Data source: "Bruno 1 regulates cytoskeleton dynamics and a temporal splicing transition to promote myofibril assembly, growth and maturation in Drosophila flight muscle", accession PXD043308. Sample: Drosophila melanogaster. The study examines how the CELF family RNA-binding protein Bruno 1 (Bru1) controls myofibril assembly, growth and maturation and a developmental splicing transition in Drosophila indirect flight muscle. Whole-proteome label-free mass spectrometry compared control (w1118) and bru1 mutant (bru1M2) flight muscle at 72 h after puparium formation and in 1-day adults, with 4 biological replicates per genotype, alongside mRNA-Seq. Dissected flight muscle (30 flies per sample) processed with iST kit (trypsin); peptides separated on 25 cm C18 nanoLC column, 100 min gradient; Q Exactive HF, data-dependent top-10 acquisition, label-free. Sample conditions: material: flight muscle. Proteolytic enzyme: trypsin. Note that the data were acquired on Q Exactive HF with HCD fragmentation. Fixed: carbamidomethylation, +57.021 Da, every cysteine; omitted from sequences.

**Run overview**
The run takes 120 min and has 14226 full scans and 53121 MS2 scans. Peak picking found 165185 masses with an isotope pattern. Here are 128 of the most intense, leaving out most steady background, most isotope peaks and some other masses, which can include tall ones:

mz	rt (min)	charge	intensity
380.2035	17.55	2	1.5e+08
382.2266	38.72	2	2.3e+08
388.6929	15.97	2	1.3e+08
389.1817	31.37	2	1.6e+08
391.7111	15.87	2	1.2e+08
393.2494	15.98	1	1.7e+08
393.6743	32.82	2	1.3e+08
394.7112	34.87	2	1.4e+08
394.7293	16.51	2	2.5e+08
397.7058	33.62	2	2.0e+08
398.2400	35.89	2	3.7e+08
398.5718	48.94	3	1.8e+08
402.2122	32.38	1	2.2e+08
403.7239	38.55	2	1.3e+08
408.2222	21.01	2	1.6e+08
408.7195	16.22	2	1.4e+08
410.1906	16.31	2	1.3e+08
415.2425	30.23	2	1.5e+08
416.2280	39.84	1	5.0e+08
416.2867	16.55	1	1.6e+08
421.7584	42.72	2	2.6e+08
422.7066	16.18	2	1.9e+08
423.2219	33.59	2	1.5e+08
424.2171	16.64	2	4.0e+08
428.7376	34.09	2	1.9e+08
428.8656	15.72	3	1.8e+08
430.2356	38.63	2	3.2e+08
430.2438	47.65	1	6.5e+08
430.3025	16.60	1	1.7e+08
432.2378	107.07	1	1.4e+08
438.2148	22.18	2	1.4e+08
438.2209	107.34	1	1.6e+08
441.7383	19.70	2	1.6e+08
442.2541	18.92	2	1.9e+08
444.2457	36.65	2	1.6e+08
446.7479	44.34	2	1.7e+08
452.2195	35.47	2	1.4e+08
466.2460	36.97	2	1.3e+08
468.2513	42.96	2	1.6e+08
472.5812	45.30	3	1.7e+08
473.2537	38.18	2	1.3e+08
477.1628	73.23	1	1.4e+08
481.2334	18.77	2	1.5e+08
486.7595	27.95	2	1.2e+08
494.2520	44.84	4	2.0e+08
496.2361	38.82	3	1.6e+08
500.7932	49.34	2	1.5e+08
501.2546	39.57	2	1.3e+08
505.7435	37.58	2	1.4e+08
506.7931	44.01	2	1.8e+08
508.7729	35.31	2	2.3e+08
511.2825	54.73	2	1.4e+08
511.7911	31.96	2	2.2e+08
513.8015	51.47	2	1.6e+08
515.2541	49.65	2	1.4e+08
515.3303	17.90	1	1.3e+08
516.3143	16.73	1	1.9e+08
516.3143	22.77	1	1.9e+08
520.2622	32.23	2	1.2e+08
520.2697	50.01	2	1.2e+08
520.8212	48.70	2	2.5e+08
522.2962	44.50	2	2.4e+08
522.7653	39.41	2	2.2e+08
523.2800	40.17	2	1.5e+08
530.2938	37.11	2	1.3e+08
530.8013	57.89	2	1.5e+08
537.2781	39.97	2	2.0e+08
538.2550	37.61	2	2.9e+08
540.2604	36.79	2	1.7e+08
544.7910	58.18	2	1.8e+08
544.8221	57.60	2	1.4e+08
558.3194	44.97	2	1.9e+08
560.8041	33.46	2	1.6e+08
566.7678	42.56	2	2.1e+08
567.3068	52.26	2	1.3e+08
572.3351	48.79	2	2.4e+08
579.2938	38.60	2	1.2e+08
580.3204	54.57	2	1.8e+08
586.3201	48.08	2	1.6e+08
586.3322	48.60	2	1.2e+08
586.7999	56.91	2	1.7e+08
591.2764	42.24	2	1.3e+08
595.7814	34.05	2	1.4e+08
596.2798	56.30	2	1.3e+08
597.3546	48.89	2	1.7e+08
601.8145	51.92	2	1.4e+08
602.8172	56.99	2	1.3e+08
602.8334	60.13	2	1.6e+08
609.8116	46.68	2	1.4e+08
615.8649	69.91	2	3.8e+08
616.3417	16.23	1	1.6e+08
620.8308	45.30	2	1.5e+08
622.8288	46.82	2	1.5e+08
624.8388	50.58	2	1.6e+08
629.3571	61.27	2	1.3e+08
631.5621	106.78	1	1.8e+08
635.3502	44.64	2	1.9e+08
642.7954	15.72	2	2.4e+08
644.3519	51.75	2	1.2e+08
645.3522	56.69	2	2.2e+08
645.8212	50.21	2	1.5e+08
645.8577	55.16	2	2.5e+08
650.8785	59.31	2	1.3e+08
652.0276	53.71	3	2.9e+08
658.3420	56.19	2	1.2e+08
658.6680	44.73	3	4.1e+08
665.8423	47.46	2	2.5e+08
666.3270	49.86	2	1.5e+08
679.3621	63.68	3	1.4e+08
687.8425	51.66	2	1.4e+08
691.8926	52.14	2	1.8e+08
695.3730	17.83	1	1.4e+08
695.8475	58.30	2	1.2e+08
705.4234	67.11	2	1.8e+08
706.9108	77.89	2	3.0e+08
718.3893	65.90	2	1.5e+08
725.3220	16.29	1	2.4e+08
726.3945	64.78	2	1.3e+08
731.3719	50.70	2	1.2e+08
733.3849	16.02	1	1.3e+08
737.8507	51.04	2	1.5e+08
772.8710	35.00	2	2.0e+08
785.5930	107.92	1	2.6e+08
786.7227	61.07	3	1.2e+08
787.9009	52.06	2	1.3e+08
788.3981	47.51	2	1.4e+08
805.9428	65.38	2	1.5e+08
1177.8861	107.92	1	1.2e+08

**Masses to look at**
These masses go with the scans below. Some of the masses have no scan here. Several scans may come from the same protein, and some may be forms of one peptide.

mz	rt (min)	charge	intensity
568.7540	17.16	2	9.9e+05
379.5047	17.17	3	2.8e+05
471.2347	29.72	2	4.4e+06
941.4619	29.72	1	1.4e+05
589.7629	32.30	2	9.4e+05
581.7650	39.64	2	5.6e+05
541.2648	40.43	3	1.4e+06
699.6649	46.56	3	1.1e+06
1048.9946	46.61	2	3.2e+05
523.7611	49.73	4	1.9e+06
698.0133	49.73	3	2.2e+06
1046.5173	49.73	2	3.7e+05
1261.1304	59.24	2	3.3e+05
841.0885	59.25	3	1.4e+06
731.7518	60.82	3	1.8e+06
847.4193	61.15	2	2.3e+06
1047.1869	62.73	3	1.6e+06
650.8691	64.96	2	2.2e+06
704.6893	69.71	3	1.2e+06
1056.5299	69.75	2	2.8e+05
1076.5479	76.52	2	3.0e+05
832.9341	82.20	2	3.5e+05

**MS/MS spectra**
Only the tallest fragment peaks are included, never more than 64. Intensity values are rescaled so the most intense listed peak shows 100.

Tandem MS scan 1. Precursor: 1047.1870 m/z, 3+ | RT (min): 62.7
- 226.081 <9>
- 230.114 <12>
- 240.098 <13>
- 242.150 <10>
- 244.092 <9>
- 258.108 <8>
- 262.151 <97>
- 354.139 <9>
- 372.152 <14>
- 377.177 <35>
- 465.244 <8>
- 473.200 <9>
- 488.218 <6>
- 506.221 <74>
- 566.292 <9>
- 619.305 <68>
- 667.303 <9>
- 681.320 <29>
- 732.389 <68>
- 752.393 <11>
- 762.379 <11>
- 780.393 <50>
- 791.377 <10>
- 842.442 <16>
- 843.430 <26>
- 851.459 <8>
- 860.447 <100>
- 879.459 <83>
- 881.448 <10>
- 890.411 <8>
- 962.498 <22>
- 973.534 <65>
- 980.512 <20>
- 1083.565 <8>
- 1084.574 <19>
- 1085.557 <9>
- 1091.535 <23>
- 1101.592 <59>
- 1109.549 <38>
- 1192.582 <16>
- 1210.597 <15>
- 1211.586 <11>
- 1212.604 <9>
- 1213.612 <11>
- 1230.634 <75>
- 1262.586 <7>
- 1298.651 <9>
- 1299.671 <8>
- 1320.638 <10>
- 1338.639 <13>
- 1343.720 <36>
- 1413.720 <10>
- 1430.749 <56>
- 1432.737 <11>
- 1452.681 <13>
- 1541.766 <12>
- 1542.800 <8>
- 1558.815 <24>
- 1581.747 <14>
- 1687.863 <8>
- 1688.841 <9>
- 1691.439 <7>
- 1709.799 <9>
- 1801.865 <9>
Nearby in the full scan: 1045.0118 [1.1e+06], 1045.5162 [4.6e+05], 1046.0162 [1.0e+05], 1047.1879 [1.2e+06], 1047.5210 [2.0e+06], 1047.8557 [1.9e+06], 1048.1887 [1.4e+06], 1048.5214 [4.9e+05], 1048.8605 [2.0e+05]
Annotation:
ion	m/z
int NE-H2O	226.081
int TQ	230.114
int EQ-H2O	240.098
int QI	242.150
int NE	244.092
int EQ	258.108
y2	262.151
int DHT	354.139
int QNE	372.152
y3	377.177
b4	465.244
int ETQN	473.200
y4	506.221
b5	566.292
y5	619.305
b6	681.320
y6	732.389
a7	752.393
b7-H2O	762.379
b7	780.393
b14^2	791.377
y7-H2O	842.442
y7-NH3	843.430
a8	851.459
y7	860.447
b8	879.459
b16-NH3^2	890.411
b9-H2O	962.498
y8	973.534
b9	980.512
y9-NH3	1084.574
b10-H2O	1091.535
y9	1101.592
b10	1109.549
b11-H2O	1192.582
b11	1210.597
y10-NH3	1213.612
y10	1230.634
b12-H2O	1320.638
y11	1343.720
y12-NH3	1413.720
y12	1430.749
y13-NH3	1541.766
y13	1558.815
b14	1581.747
y14	1687.863
b15	1709.799
Possible peptides:
1. VIDHTDVVTETQNEQSLEQIQLLEDSR (confidence 99%)
From: Titin (sls, Q9I7U4)

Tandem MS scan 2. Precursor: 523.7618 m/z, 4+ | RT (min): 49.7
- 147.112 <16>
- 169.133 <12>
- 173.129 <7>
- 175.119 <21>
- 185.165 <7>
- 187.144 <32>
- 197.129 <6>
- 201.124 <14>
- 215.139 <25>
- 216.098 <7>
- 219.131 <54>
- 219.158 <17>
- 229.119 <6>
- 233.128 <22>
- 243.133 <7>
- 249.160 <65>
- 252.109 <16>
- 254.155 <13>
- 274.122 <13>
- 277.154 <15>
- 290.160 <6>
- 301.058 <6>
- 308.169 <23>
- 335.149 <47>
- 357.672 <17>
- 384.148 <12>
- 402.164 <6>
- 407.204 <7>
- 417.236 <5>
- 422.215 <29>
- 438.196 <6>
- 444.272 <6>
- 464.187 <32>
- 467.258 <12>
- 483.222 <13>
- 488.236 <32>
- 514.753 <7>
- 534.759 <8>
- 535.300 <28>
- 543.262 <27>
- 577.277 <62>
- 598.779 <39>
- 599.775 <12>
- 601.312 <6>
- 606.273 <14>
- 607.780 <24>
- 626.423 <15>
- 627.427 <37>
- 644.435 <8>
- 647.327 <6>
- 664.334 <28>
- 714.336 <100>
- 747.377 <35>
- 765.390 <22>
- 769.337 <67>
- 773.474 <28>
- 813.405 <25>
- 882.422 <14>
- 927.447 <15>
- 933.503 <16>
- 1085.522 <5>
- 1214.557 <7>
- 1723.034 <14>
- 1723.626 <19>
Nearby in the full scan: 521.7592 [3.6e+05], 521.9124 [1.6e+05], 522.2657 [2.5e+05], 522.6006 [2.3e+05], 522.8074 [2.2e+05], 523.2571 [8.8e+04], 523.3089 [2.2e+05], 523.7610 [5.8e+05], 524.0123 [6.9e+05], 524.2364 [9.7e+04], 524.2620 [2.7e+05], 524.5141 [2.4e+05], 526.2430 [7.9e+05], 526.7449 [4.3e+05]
Annotation:
ion	m/z
y1	175.119
int TI-CO	187.144
int TI-H2O	197.129
int TI	215.139
int TN	216.098
int IE	243.133
int HN	252.109
b3-H2O	290.160
b3	308.169
y2	335.149
y5^2	357.672
int EGTN	402.164
y6^2	407.204
b4	422.215
y3	464.187
y8^2	514.753
b5	535.300
y9^2	543.262
y4	577.277
y10-H2O^2	598.779
y10^2	607.780
b6	664.334
y5	714.336
b7-H2O	747.377
b7	765.390
y6	813.405
y7	927.447
y9	1085.522
y10	1214.557
Possible peptides:
1. GLHNIETIEGTNVHLECR (confidence 99%)
From: Titin (sls, Q9I7U4)

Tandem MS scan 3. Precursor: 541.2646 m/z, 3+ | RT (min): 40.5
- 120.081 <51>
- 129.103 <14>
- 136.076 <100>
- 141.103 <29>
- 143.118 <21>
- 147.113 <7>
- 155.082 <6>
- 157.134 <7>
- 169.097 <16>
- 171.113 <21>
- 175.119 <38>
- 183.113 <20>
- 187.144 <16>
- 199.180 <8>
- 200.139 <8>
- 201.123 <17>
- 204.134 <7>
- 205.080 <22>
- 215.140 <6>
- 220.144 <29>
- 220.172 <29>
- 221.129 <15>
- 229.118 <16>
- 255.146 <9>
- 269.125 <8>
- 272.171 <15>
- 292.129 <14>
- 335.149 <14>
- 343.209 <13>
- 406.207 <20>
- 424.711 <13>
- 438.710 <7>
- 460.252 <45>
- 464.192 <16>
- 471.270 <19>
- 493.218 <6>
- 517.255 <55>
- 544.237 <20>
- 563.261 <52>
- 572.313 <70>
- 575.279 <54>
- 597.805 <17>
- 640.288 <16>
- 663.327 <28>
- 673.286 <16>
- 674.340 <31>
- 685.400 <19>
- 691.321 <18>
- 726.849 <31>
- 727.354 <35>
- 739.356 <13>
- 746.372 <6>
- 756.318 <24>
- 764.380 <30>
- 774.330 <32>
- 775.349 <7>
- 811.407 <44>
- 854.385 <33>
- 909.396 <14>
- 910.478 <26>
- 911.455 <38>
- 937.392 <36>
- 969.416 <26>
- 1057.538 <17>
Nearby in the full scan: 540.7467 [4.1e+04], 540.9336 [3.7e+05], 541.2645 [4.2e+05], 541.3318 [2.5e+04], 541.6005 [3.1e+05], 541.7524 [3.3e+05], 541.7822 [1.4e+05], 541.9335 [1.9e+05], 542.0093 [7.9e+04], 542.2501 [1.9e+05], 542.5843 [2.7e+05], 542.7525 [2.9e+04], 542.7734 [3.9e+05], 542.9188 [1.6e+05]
Annotation:
ion	m/z
imm Y	136.076
y1	175.119
y2-NH3	255.146
b2-NH3	269.125
y2	272.171
y3	343.209
y4	471.270
b4	544.237
y5	572.313
b10^2	640.288
b5	673.286
y6	685.400
b6-H2O	756.318
b6	774.330
a7	909.396
b7	937.392
Possible peptides:
1. REEEETYITQAPR (confidence 99%)
From: Titin (sls, Q9I7U4)
Likely interfering peptide: LDYQVECR (2+), giving b2 229.118, y2 335.149, y3 464.192, y4 563.261, y5 691.321, y6 854.385, y7 969.416

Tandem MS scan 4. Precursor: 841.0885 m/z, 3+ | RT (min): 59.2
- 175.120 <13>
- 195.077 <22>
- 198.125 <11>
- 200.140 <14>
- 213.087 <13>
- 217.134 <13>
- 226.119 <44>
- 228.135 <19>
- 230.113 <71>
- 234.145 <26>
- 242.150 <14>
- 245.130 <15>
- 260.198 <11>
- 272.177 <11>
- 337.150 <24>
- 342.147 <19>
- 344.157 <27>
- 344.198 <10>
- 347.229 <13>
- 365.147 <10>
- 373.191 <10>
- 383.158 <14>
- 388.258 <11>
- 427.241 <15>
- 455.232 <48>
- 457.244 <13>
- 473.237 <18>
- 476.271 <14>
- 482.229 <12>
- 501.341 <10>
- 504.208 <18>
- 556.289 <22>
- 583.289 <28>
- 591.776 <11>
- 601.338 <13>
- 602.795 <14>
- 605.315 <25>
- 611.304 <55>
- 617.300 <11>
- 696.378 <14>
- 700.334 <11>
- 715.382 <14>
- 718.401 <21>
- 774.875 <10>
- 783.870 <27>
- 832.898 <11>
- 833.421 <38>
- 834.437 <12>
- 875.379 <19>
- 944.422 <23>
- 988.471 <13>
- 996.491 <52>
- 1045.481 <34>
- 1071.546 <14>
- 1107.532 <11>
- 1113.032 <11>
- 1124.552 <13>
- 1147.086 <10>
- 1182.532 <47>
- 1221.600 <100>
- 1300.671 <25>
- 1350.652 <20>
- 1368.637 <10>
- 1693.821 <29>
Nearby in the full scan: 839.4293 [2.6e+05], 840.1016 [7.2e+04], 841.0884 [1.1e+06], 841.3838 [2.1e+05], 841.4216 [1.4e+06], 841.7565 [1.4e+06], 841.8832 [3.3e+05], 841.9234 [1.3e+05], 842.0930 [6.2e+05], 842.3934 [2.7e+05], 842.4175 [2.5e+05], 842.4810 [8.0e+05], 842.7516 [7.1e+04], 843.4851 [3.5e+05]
Annotation:
ion	m/z
int PQ-CO	198.125
int NL-CO	200.140
b2-NH3	213.087
int PF-CO	217.134
int PQ	226.119
int NL	228.135
b2	230.113
y2	234.145
int PF	245.130
b3	344.157
int PFV	344.198
y3	347.229
b4	457.244
int PFVE	473.237
y4	476.271
int PQYD	504.208
y10-NH3^2	602.795
y5	605.315
y10^2	611.304
b6	700.334
y6	718.401
y7	833.421
y8	996.491
y9-NH3	1107.532
y9	1124.552
y10	1221.600
y11	1350.652
y14	1693.821
Possible peptides:
1. TQNLENKPFVEPQYDIEEISK (confidence 99%)
From: Titin (sls, Q9I7U4)

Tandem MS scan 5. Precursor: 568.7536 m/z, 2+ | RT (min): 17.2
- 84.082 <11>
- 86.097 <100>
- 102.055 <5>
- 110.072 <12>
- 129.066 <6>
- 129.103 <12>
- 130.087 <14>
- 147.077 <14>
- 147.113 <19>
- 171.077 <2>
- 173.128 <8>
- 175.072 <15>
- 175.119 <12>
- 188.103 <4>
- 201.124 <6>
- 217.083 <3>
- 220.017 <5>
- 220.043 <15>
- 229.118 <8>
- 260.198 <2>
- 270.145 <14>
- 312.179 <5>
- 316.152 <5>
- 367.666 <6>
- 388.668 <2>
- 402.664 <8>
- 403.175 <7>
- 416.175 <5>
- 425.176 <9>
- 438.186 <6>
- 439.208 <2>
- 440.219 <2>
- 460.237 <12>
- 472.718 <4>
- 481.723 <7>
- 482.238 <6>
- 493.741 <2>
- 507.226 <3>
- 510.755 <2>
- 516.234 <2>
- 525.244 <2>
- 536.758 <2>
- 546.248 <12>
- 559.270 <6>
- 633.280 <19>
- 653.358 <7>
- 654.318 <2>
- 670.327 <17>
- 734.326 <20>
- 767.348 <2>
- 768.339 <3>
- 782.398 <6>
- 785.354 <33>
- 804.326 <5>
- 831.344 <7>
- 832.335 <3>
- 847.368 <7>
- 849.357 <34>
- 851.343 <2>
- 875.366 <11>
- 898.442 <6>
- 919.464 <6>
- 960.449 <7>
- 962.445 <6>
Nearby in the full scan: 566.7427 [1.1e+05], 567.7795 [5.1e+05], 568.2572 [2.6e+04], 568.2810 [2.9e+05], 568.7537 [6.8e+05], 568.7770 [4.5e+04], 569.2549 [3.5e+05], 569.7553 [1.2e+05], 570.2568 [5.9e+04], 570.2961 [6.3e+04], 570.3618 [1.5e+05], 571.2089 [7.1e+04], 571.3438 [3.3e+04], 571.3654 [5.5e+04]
Annotation:
ion	m/z
imm L/I	86.097
imm H	110.072
a2	147.077
int SI-CO	173.128
b2	175.072
y1	175.119
int SI	201.124
int DT	217.083
int ID	229.118
b3-H2O	270.145
y2	312.179
int SID	316.152
y6^2	367.666
y7-H2O^2	416.175
y7^2	425.176
y8-H2O^2	472.718
y8^2	481.723
y9-H2O^2	516.234
y9^2	525.244
precursor-CH4SO^2	536.758
y4	546.248
y5	633.280
y6-CH4SO	670.327
y6	734.326
y7-CH4SO	785.354
y7-H2O	831.344
y7-NH3	832.335
y7	849.357
y8-CH4SO	898.442
y8	962.445
Possible peptides:
1. SSIDTSSM[Oxidation]HR (confidence 99%)
From: Titin (sls, Q9I7U4)

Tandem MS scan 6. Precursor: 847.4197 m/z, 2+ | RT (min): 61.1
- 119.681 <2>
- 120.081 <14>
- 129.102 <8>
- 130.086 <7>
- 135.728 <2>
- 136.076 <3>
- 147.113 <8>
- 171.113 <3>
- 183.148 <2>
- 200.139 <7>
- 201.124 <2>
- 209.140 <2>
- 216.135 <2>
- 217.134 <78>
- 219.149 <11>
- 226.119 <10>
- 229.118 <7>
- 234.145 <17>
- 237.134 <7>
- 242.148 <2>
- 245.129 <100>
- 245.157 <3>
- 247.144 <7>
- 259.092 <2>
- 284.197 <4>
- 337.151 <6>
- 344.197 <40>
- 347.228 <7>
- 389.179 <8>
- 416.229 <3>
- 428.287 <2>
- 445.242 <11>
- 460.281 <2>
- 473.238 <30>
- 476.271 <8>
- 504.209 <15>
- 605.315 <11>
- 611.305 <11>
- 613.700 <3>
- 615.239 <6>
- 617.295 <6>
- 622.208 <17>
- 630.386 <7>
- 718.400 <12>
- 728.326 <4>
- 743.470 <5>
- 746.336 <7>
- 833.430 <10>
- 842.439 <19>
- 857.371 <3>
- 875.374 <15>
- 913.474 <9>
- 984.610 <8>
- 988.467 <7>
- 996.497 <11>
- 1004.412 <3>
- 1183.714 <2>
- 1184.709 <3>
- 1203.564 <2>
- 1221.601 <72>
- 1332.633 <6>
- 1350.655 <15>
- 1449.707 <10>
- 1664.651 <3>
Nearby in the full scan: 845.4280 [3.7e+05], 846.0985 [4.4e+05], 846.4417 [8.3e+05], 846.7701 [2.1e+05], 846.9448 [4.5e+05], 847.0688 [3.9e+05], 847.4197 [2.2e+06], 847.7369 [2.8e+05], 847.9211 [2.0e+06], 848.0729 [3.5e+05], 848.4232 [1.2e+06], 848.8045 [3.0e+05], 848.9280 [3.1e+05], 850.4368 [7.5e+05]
Compared with scan 4, the neutral mass is about 827.42 Da lighter. Shared peaks include scan 4's y4, y5, y6, y7, y8, y10, y10^2 and y11.
Annotation:
ion	m/z
imm F	120.081
y1-H2O	129.102
y1-NH3	130.086
imm Y	136.076
y1	147.113
int IS	201.124
y2-H2O	216.135
a2	217.134
int FV-CO	219.149
int PQ	226.119
int VE	229.118
y2	234.145
b2	245.129
int FV	247.144
int EE	259.092
b3	344.197
y3	347.228
int PQY	389.179
a4	445.242
b4	473.238
y4	476.271
int PQYD	504.209
y5	605.315
y10^2	611.305
int PQYDI	617.295
y6	718.400
int PQYDIE	746.336
y7	833.430
y8	996.497
y10	1221.601
y11-H2O	1332.633
y11	1350.655
y12	1449.707
Possible peptides:
1. PFVEPQYDIEEISK (confidence 99%)
From: Titin (sls, Q9I7U4)

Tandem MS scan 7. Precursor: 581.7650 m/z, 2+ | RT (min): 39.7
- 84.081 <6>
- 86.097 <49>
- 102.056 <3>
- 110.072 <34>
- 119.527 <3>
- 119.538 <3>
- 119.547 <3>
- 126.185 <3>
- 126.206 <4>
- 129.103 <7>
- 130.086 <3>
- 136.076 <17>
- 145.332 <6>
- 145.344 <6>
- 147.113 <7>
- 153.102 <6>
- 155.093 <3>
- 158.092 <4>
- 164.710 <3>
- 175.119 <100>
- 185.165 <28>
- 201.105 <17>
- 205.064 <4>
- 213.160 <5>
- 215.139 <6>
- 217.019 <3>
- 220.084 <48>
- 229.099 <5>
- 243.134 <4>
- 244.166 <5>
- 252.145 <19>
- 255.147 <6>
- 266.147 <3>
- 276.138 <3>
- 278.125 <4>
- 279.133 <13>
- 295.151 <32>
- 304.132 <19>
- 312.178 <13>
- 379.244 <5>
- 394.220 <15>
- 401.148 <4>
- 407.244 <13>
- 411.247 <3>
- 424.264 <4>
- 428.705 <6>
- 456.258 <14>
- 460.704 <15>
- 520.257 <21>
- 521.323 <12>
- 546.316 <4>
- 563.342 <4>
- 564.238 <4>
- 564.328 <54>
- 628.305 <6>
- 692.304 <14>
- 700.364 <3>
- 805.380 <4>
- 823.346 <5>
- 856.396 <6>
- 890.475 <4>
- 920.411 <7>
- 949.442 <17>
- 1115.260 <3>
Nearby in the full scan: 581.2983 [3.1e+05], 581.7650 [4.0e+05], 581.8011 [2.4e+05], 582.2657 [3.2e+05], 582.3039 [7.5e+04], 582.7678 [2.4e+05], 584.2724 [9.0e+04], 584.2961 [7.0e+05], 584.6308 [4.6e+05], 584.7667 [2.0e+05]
Annotation:
ion	m/z
imm L/I	86.097
imm E	102.056
y1-NH3	158.092
y1	175.119
a2	215.139
b2	243.134
int PMGD	401.148
y8-CH4SO^2	428.705
y4-CH4SO	456.258
y8^2	460.704
y4	520.257
y6-CH4SO	628.305
y6	692.304
y7	823.346
y8-CH4SO	856.396
Possible peptides:
1. LEPMGDPTM[Oxidation]R (confidence 99%)
From: Titin (sls, Q9I7U4)

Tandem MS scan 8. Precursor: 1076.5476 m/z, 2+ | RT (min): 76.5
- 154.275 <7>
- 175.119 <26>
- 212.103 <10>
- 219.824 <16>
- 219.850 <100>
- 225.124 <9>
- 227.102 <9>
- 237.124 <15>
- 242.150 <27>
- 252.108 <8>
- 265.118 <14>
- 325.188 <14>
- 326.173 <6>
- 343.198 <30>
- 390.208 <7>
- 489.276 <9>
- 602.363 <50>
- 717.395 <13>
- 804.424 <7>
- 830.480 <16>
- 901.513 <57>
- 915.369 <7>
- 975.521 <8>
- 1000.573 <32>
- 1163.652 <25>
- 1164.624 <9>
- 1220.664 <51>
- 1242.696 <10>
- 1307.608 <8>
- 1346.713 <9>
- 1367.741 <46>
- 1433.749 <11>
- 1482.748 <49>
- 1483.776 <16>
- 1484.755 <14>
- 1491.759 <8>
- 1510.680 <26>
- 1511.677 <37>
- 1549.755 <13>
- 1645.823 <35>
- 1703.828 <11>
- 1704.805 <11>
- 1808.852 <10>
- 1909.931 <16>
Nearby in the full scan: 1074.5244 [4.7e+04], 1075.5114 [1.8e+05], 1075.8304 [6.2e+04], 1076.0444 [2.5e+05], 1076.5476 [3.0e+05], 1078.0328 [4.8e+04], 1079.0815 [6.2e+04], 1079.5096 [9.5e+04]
Annotation:
ion	m/z
y1	175.119
b2-NH3	225.124
int TY-CO	237.124
b2	242.150
int TY	265.118
b3-H2O	325.188
b3-NH3	326.173
b3	343.198
y4	489.276
y5	602.363
y6	717.395
y7	830.480
y8	901.513
y9	1000.573
y10	1163.652
y11	1220.664
y12	1367.741
y13	1482.748
y14	1645.823
y15	1808.852
y16	1909.931
Possible peptides:
1. IQTYYDFGYVALDISQVR via the M+1 peak (confidence 99%)
From: Titin (sls, Q9I7U4)

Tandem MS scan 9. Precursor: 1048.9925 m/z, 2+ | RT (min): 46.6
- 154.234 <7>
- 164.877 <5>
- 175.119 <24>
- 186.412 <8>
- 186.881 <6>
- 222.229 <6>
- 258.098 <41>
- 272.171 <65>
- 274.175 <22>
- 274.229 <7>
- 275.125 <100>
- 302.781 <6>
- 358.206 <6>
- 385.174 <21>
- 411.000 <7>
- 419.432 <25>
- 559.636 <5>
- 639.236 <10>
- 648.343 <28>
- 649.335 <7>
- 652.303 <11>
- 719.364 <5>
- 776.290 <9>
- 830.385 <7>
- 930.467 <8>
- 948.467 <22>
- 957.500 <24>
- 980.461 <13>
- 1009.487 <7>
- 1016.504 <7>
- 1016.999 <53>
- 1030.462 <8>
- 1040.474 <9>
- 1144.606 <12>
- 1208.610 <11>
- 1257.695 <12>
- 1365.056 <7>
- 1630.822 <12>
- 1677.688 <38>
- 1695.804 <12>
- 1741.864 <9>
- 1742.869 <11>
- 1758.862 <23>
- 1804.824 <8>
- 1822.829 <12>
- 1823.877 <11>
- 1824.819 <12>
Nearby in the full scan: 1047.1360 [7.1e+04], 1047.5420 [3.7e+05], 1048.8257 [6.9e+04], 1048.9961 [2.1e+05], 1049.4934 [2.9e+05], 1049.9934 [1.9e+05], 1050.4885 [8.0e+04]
Annotation:
ion	m/z
y1	175.119
b2	275.125
b3-H2O	385.174
y5	648.343
b6	776.290
y16-CH4SO^2	948.467
y16^2	980.461
precursor-NH3^2	1040.474
y10-CH4SO	1144.606
y10	1208.610
y11-CH4SO	1257.695
y15-CH4SO	1758.862
y15	1822.829
Possible peptides:
1. HHQEEDITIM[Oxidation]QAPQFTR (confidence 90%)
From: Titin (sls, Q9I7U4)

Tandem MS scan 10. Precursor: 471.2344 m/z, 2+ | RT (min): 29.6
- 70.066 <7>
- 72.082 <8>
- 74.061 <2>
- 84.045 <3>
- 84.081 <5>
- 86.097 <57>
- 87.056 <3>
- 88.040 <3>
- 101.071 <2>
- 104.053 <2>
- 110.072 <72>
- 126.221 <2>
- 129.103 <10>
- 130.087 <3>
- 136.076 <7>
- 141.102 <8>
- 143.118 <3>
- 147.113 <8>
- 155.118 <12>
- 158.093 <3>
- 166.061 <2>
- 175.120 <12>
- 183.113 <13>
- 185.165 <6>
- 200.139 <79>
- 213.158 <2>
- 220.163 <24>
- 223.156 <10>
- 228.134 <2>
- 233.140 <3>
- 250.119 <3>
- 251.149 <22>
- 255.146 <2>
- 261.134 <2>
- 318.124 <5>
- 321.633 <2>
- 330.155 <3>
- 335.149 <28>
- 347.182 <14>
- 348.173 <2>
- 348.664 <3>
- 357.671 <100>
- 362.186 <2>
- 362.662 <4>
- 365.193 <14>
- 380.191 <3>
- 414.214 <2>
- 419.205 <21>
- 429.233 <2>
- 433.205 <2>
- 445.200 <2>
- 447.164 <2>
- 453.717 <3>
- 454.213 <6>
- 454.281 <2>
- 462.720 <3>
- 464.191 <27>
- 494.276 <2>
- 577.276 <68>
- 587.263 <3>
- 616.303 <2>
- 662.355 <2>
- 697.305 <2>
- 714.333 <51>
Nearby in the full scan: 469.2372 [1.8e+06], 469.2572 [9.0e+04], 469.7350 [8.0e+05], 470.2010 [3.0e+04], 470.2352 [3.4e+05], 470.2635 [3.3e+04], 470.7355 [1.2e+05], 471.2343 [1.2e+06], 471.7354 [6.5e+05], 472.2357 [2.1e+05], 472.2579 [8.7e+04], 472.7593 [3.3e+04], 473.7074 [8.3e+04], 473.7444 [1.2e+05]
Annotation:
ion	m/z
imm E-H2O	84.045
imm L/I	86.097
a1	87.056
imm H	110.072
y1-NH3	158.093
y1	175.120
a2	200.139
int IH-CO	223.156
b2	228.134
int IH	251.149
y2-NH3	318.124
y2	335.149
b3-H2O	347.182
y5-H2O^2	348.664
y5^2	357.671
b3	365.193
int HLE	380.191
y6^2	414.214
y3-NH3	447.164
precursor-NH3^2	462.720
y3	464.191
y4	577.276
y5-NH3	697.305
y5	714.333
Possible peptides:
1. NIHLECR (confidence 99%)
From: Titin (sls, Q9I7U4)

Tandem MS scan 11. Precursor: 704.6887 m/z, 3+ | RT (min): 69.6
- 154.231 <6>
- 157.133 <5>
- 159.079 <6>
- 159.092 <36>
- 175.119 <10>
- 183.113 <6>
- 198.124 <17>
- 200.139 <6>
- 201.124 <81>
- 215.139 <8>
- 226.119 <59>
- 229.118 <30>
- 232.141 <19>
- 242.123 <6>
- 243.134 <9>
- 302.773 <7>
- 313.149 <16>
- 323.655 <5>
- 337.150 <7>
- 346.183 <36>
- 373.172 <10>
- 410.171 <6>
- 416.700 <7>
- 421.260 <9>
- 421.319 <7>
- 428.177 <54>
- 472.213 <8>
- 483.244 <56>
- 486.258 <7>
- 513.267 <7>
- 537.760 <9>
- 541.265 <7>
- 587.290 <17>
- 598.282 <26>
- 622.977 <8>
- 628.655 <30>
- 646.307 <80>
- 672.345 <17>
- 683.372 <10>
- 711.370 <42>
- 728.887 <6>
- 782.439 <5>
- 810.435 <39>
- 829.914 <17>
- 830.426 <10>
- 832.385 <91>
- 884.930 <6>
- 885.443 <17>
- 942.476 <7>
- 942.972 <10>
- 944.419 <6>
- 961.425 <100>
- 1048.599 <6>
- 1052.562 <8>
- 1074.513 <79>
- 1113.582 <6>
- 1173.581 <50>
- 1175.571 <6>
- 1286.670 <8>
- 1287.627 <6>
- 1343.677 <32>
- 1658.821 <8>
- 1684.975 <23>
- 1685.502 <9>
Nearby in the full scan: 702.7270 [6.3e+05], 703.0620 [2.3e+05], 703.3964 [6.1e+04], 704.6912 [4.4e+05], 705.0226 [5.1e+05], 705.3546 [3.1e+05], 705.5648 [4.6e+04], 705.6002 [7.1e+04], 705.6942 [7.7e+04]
Annotation:
ion	m/z
imm W	159.092
y1	175.119
int PQ-CO	198.124
a2	201.124
int IE-CO	215.139
int PQ	226.119
b2	229.118
y2	232.141
y4^2	242.123
int IE	243.134
int PQS	313.149
y5^2	323.655
y3	346.183
int SDLG	373.172
y6^2	416.700
int PQSD	428.177
y7-H2O^2	472.213
y4	483.244
a5	513.267
y8^2	537.760
b5	541.265
y9^2	587.290
int PQSDLG	598.282
y16^3	628.655
y5	646.307
y11^2	672.345
y12^2	728.887
y14^2	829.914
y6	832.385
y15-H2O^2	884.930
y15-NH3^2	885.443
y16^2	942.476
y16^2 13C	942.972
y7	961.425
y8	1074.513
y9	1173.581
y10	1286.670
y11	1343.677
y14	1658.821
Possible peptides:
1. VEPQSDLGLVIEWYHNGR (confidence 99%)
From: Titin (sls, Q9I7U4)

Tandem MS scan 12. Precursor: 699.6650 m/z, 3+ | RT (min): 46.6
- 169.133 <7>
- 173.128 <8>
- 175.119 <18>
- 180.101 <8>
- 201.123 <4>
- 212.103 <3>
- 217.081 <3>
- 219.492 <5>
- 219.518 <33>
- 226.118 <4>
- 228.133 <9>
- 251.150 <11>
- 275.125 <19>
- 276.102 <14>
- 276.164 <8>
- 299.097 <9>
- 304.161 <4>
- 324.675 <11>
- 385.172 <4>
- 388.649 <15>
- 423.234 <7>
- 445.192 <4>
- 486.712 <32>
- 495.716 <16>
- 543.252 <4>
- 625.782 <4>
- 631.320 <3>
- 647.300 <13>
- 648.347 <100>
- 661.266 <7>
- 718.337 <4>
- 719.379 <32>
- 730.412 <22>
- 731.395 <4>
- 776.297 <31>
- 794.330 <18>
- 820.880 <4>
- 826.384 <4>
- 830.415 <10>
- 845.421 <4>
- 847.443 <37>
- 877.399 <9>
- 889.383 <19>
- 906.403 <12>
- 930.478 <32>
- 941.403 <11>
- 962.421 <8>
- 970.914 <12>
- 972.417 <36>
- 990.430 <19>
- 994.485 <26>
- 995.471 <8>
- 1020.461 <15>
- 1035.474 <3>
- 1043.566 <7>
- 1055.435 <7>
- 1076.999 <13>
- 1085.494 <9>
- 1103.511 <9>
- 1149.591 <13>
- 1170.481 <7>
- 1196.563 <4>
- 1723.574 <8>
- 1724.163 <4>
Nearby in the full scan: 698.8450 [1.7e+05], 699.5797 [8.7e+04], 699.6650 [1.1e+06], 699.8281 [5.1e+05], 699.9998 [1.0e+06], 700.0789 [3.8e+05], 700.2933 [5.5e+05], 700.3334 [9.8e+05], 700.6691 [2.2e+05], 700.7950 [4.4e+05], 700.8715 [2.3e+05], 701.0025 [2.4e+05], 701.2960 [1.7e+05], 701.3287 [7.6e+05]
The same neutral mass as scan 9, in a different charge state and at about the same time. Recurring here: that scan's b2, b6, y1 and y5.
Annotation:
ion	m/z
y1	175.119
int PQ	226.118
b2	275.125
int M[Oxidation]Q	276.102
y2	276.164
y5^2	324.675
b3-H2O	385.172
b6^2	388.649
y3	423.234
b7^2	445.192
b8-H2O^2	486.712
b8^2	495.716
b9-H2O^2	543.252
b10^2	625.782
y5-NH3	631.320
y5	648.347
b5	661.266
y6	719.379
b6	776.297
y7-NH3	830.415
y7	847.443
b7	889.383
y8-CH4SO	930.478
b8-H2O	972.417
b8	990.430
y8	994.485
y9-CH4SO	1043.566
b9-H2O	1085.494
b9	1103.511
Possible peptides:
1. HHQEEDITIM[Oxidation]QAPQFTR (confidence 99%)
From: Titin (sls, Q9I7U4)

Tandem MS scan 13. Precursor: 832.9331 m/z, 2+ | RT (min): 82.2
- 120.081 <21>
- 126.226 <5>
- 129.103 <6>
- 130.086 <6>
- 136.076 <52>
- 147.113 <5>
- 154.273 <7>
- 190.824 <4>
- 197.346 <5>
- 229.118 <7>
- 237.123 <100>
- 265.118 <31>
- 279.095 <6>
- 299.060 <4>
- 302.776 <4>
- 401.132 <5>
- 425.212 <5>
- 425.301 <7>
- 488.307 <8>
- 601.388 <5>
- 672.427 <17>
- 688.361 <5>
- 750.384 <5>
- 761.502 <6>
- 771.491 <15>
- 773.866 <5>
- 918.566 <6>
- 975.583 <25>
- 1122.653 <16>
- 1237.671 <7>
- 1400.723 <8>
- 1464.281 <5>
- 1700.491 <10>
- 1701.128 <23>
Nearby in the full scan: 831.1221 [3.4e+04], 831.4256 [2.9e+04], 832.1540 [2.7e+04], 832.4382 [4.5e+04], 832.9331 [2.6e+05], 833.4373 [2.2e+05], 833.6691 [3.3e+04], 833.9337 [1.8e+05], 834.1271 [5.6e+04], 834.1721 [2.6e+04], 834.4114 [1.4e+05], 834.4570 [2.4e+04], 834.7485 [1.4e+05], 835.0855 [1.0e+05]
Annotation:
ion	m/z
imm F	120.081
y1-H2O	129.103
y1-NH3	130.086
imm Y	136.076
y1	147.113
int LD	229.118
a2	237.123
b2	265.118
int YD	279.095
y4	488.307
y5	601.388
y6	672.427
y7	771.491
y8	918.566
y9	975.583
y10	1122.653
y11	1237.671
y12	1400.723
Possible peptides:
1. TYYDFGFVALDIIK (confidence 99%)
From: Titin (sls, Q9I7U4)

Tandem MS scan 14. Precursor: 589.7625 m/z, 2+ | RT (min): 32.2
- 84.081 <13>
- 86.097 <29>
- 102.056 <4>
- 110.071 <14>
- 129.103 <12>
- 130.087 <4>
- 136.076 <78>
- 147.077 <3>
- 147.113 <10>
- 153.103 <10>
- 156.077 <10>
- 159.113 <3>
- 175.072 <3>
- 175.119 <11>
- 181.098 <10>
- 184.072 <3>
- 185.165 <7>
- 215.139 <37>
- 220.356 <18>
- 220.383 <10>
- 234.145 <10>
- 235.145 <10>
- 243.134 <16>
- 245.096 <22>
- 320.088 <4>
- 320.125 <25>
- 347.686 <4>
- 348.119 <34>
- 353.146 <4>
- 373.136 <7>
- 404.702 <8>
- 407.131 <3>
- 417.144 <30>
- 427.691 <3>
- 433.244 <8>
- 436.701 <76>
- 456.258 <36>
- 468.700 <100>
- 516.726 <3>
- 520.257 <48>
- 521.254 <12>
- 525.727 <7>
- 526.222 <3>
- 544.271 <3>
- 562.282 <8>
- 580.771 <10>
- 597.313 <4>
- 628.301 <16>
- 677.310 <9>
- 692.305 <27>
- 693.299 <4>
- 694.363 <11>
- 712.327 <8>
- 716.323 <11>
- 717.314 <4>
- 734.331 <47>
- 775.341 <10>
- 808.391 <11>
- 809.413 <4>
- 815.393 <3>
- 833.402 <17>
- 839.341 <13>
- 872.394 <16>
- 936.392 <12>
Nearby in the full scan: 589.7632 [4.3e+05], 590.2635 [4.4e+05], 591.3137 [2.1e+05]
Against scan 7, the neutral mass is about 16.00 Da heavier. Shared peaks include that scan's b2, y1, y4 and y6. Moved by the same mass, divided by the ion's charge: scan 7's y7 to 839.341, y8^2 to 468.700.
Annotation:
ion	m/z
imm L/I	86.097
imm E	102.056
y1	175.119
a2	215.139
b2	243.134
int PM[Oxidation]GD	417.144
y8-CH4SO^2	436.701
y4-CH4SO	456.258
y8^2	468.700
y4	520.257
y6	692.305
y7-CH4SO	775.341
y7	839.341
y8-CH4SO	872.394
y8	936.392
Possible peptides:
1. LEPM[Oxidation]GDPTM[Oxidation]R (confidence 99%)
From: Titin (sls, Q9I7U4)

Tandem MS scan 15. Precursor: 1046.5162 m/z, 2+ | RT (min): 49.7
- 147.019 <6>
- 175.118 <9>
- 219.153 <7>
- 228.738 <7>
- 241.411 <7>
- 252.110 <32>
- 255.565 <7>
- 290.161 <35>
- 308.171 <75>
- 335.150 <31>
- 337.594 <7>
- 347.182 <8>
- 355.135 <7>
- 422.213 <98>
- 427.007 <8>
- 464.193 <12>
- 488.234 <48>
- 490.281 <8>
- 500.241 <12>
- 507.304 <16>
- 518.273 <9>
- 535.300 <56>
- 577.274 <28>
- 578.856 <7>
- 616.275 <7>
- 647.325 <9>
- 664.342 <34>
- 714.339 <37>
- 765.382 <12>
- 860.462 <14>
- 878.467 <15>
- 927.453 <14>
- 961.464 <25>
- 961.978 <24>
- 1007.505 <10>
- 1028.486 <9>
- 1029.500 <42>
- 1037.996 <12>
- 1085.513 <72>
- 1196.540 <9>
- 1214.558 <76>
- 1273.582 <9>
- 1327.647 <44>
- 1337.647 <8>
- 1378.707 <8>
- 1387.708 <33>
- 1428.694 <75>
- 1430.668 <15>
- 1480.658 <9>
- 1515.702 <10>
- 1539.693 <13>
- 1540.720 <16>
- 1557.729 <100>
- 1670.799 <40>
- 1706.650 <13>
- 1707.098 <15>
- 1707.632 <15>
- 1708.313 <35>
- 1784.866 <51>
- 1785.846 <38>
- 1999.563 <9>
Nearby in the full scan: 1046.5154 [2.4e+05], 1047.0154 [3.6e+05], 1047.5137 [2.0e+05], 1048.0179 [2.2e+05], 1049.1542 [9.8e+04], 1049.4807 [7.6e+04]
The same neutral mass as scan 2, in a different charge state and at about the same time. Recurring here: that scan's y1, y2, y3, y4, y5, y7, y9 and y10.
Annotation:
ion	m/z
y1	175.118
int HN	252.110
b3-H2O	290.161
b3	308.171
y2	335.150
b4	422.213
y3	464.193
a5	507.304
b5-NH3	518.273
b5	535.300
y4	577.274
b6-NH3	647.325
b6	664.342
y5	714.339
b7	765.382
b8-H2O	860.462
b8	878.467
y7	927.453
y16^2	961.464
b9	1007.505
y8	1028.486
precursor-NH3^2	1037.996
y9	1085.513
y10-H2O	1196.540
y10	1214.558
y11	1327.647
b13	1378.707
y12	1428.694
y13-H2O	1539.693
y13-NH3	1540.720
y13	1557.729
y14	1670.799
y15	1784.866
Possible peptides:
1. GLHNIETIEGTNVHLECR (confidence 99%)
From: Titin (sls, Q9I7U4)

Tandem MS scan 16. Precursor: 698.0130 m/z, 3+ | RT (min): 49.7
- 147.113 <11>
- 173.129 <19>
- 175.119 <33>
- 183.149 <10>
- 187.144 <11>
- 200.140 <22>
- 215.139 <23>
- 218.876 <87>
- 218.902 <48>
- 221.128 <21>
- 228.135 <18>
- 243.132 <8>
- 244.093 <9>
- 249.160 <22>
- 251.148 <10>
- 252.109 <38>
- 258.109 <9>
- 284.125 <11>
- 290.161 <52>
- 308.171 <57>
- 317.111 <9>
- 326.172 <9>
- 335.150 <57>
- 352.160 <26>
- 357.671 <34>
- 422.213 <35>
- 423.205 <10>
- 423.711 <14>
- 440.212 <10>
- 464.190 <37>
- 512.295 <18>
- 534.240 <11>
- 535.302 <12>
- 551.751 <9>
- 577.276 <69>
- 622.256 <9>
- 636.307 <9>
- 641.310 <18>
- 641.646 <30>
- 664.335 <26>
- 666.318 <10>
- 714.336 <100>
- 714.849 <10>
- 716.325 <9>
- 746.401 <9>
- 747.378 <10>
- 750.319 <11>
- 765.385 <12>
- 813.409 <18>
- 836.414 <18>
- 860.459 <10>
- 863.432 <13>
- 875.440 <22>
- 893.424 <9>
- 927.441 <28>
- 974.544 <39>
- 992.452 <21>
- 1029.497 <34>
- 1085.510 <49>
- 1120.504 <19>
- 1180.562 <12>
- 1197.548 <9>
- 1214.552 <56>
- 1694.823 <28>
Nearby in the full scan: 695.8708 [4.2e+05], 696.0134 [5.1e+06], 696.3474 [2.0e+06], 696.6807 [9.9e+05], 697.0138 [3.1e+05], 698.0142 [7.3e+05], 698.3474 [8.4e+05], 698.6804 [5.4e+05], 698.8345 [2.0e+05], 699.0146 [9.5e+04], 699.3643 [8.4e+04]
Same neutral mass as scan 15, at another charge and at about the same time. Shared peaks include that scan's y1, y2, y3, y4, y5, y7, y9 and y10.
Annotation:
ion	m/z
y1	175.119
int TI-CO	187.144
int NI-CO	200.140
int TI	215.139
int NI	228.135
int IE	243.132
int LH	251.148
int HN	252.109
b3-H2O	290.161
b3	308.171
y2	335.150
y5^2	357.671
b4	422.213
y3	464.190
b5	535.302
y4	577.276
y16^3	641.310
y16^3 13C	641.646
b6	664.335
y5	714.336
y12^2	714.849
b7-H2O	747.378
b7	765.385
y6	813.409
b8-H2O	860.459
y7	927.441
y9	1085.510
y10-NH3	1197.548
y10	1214.552
Possible peptides:
1. GLHNIETIEGTNVHLECR (confidence 99%)
From: Titin (sls, Q9I7U4)

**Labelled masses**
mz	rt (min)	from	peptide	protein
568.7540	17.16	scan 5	SSIDTSSM[Oxidation]HR	sls
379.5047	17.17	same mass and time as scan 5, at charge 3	SSIDTSSM[Oxidation]HR	sls
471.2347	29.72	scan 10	NIHLECR	sls
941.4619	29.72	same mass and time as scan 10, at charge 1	NIHLECR	sls
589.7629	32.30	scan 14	LEPM[Oxidation]GDPTM[Oxidation]R	sls
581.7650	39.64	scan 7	LEPMGDPTM[Oxidation]R	sls
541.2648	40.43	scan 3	REEEETYITQAPR	sls
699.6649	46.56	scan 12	HHQEEDITIM[Oxidation]QAPQFTR	sls
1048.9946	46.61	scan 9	HHQEEDITIM[Oxidation]QAPQFTR	sls
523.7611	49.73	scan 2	GLHNIETIEGTNVHLECR	sls
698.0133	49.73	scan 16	GLHNIETIEGTNVHLECR	sls
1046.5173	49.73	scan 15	GLHNIETIEGTNVHLECR	sls
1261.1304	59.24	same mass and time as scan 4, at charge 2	TQNLENKPFVEPQYDIEEISK	sls
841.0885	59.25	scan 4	TQNLENKPFVEPQYDIEEISK	sls
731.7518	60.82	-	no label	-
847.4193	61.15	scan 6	PFVEPQYDIEEISK	sls
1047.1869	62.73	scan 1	VIDHTDVVTETQNEQSLEQIQLLEDSR	sls
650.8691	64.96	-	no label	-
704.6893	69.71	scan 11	VEPQSDLGLVIEWYHNGR	sls
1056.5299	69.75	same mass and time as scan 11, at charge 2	VEPQSDLGLVIEWYHNGR	sls
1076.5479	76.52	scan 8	IQTYYDFGYVALDISQVR via the M+1 peak	sls
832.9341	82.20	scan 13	TYYDFGFVALDIIK	sls

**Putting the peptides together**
- Scans 1, 2, 3, 4, 5, 6, 7, 8, 9, 10, 11, 12, 13, 14, 15 and 16: 12 peptides of Titin (sls, Q9I7U4). These scans cover residues 1013-1025, 1048-1065, 1073-1090, 1120-1129, 1135-1155, 1175-1191, 1209-1222, 1250-1276 and 1279-1313 of its 18141 residues.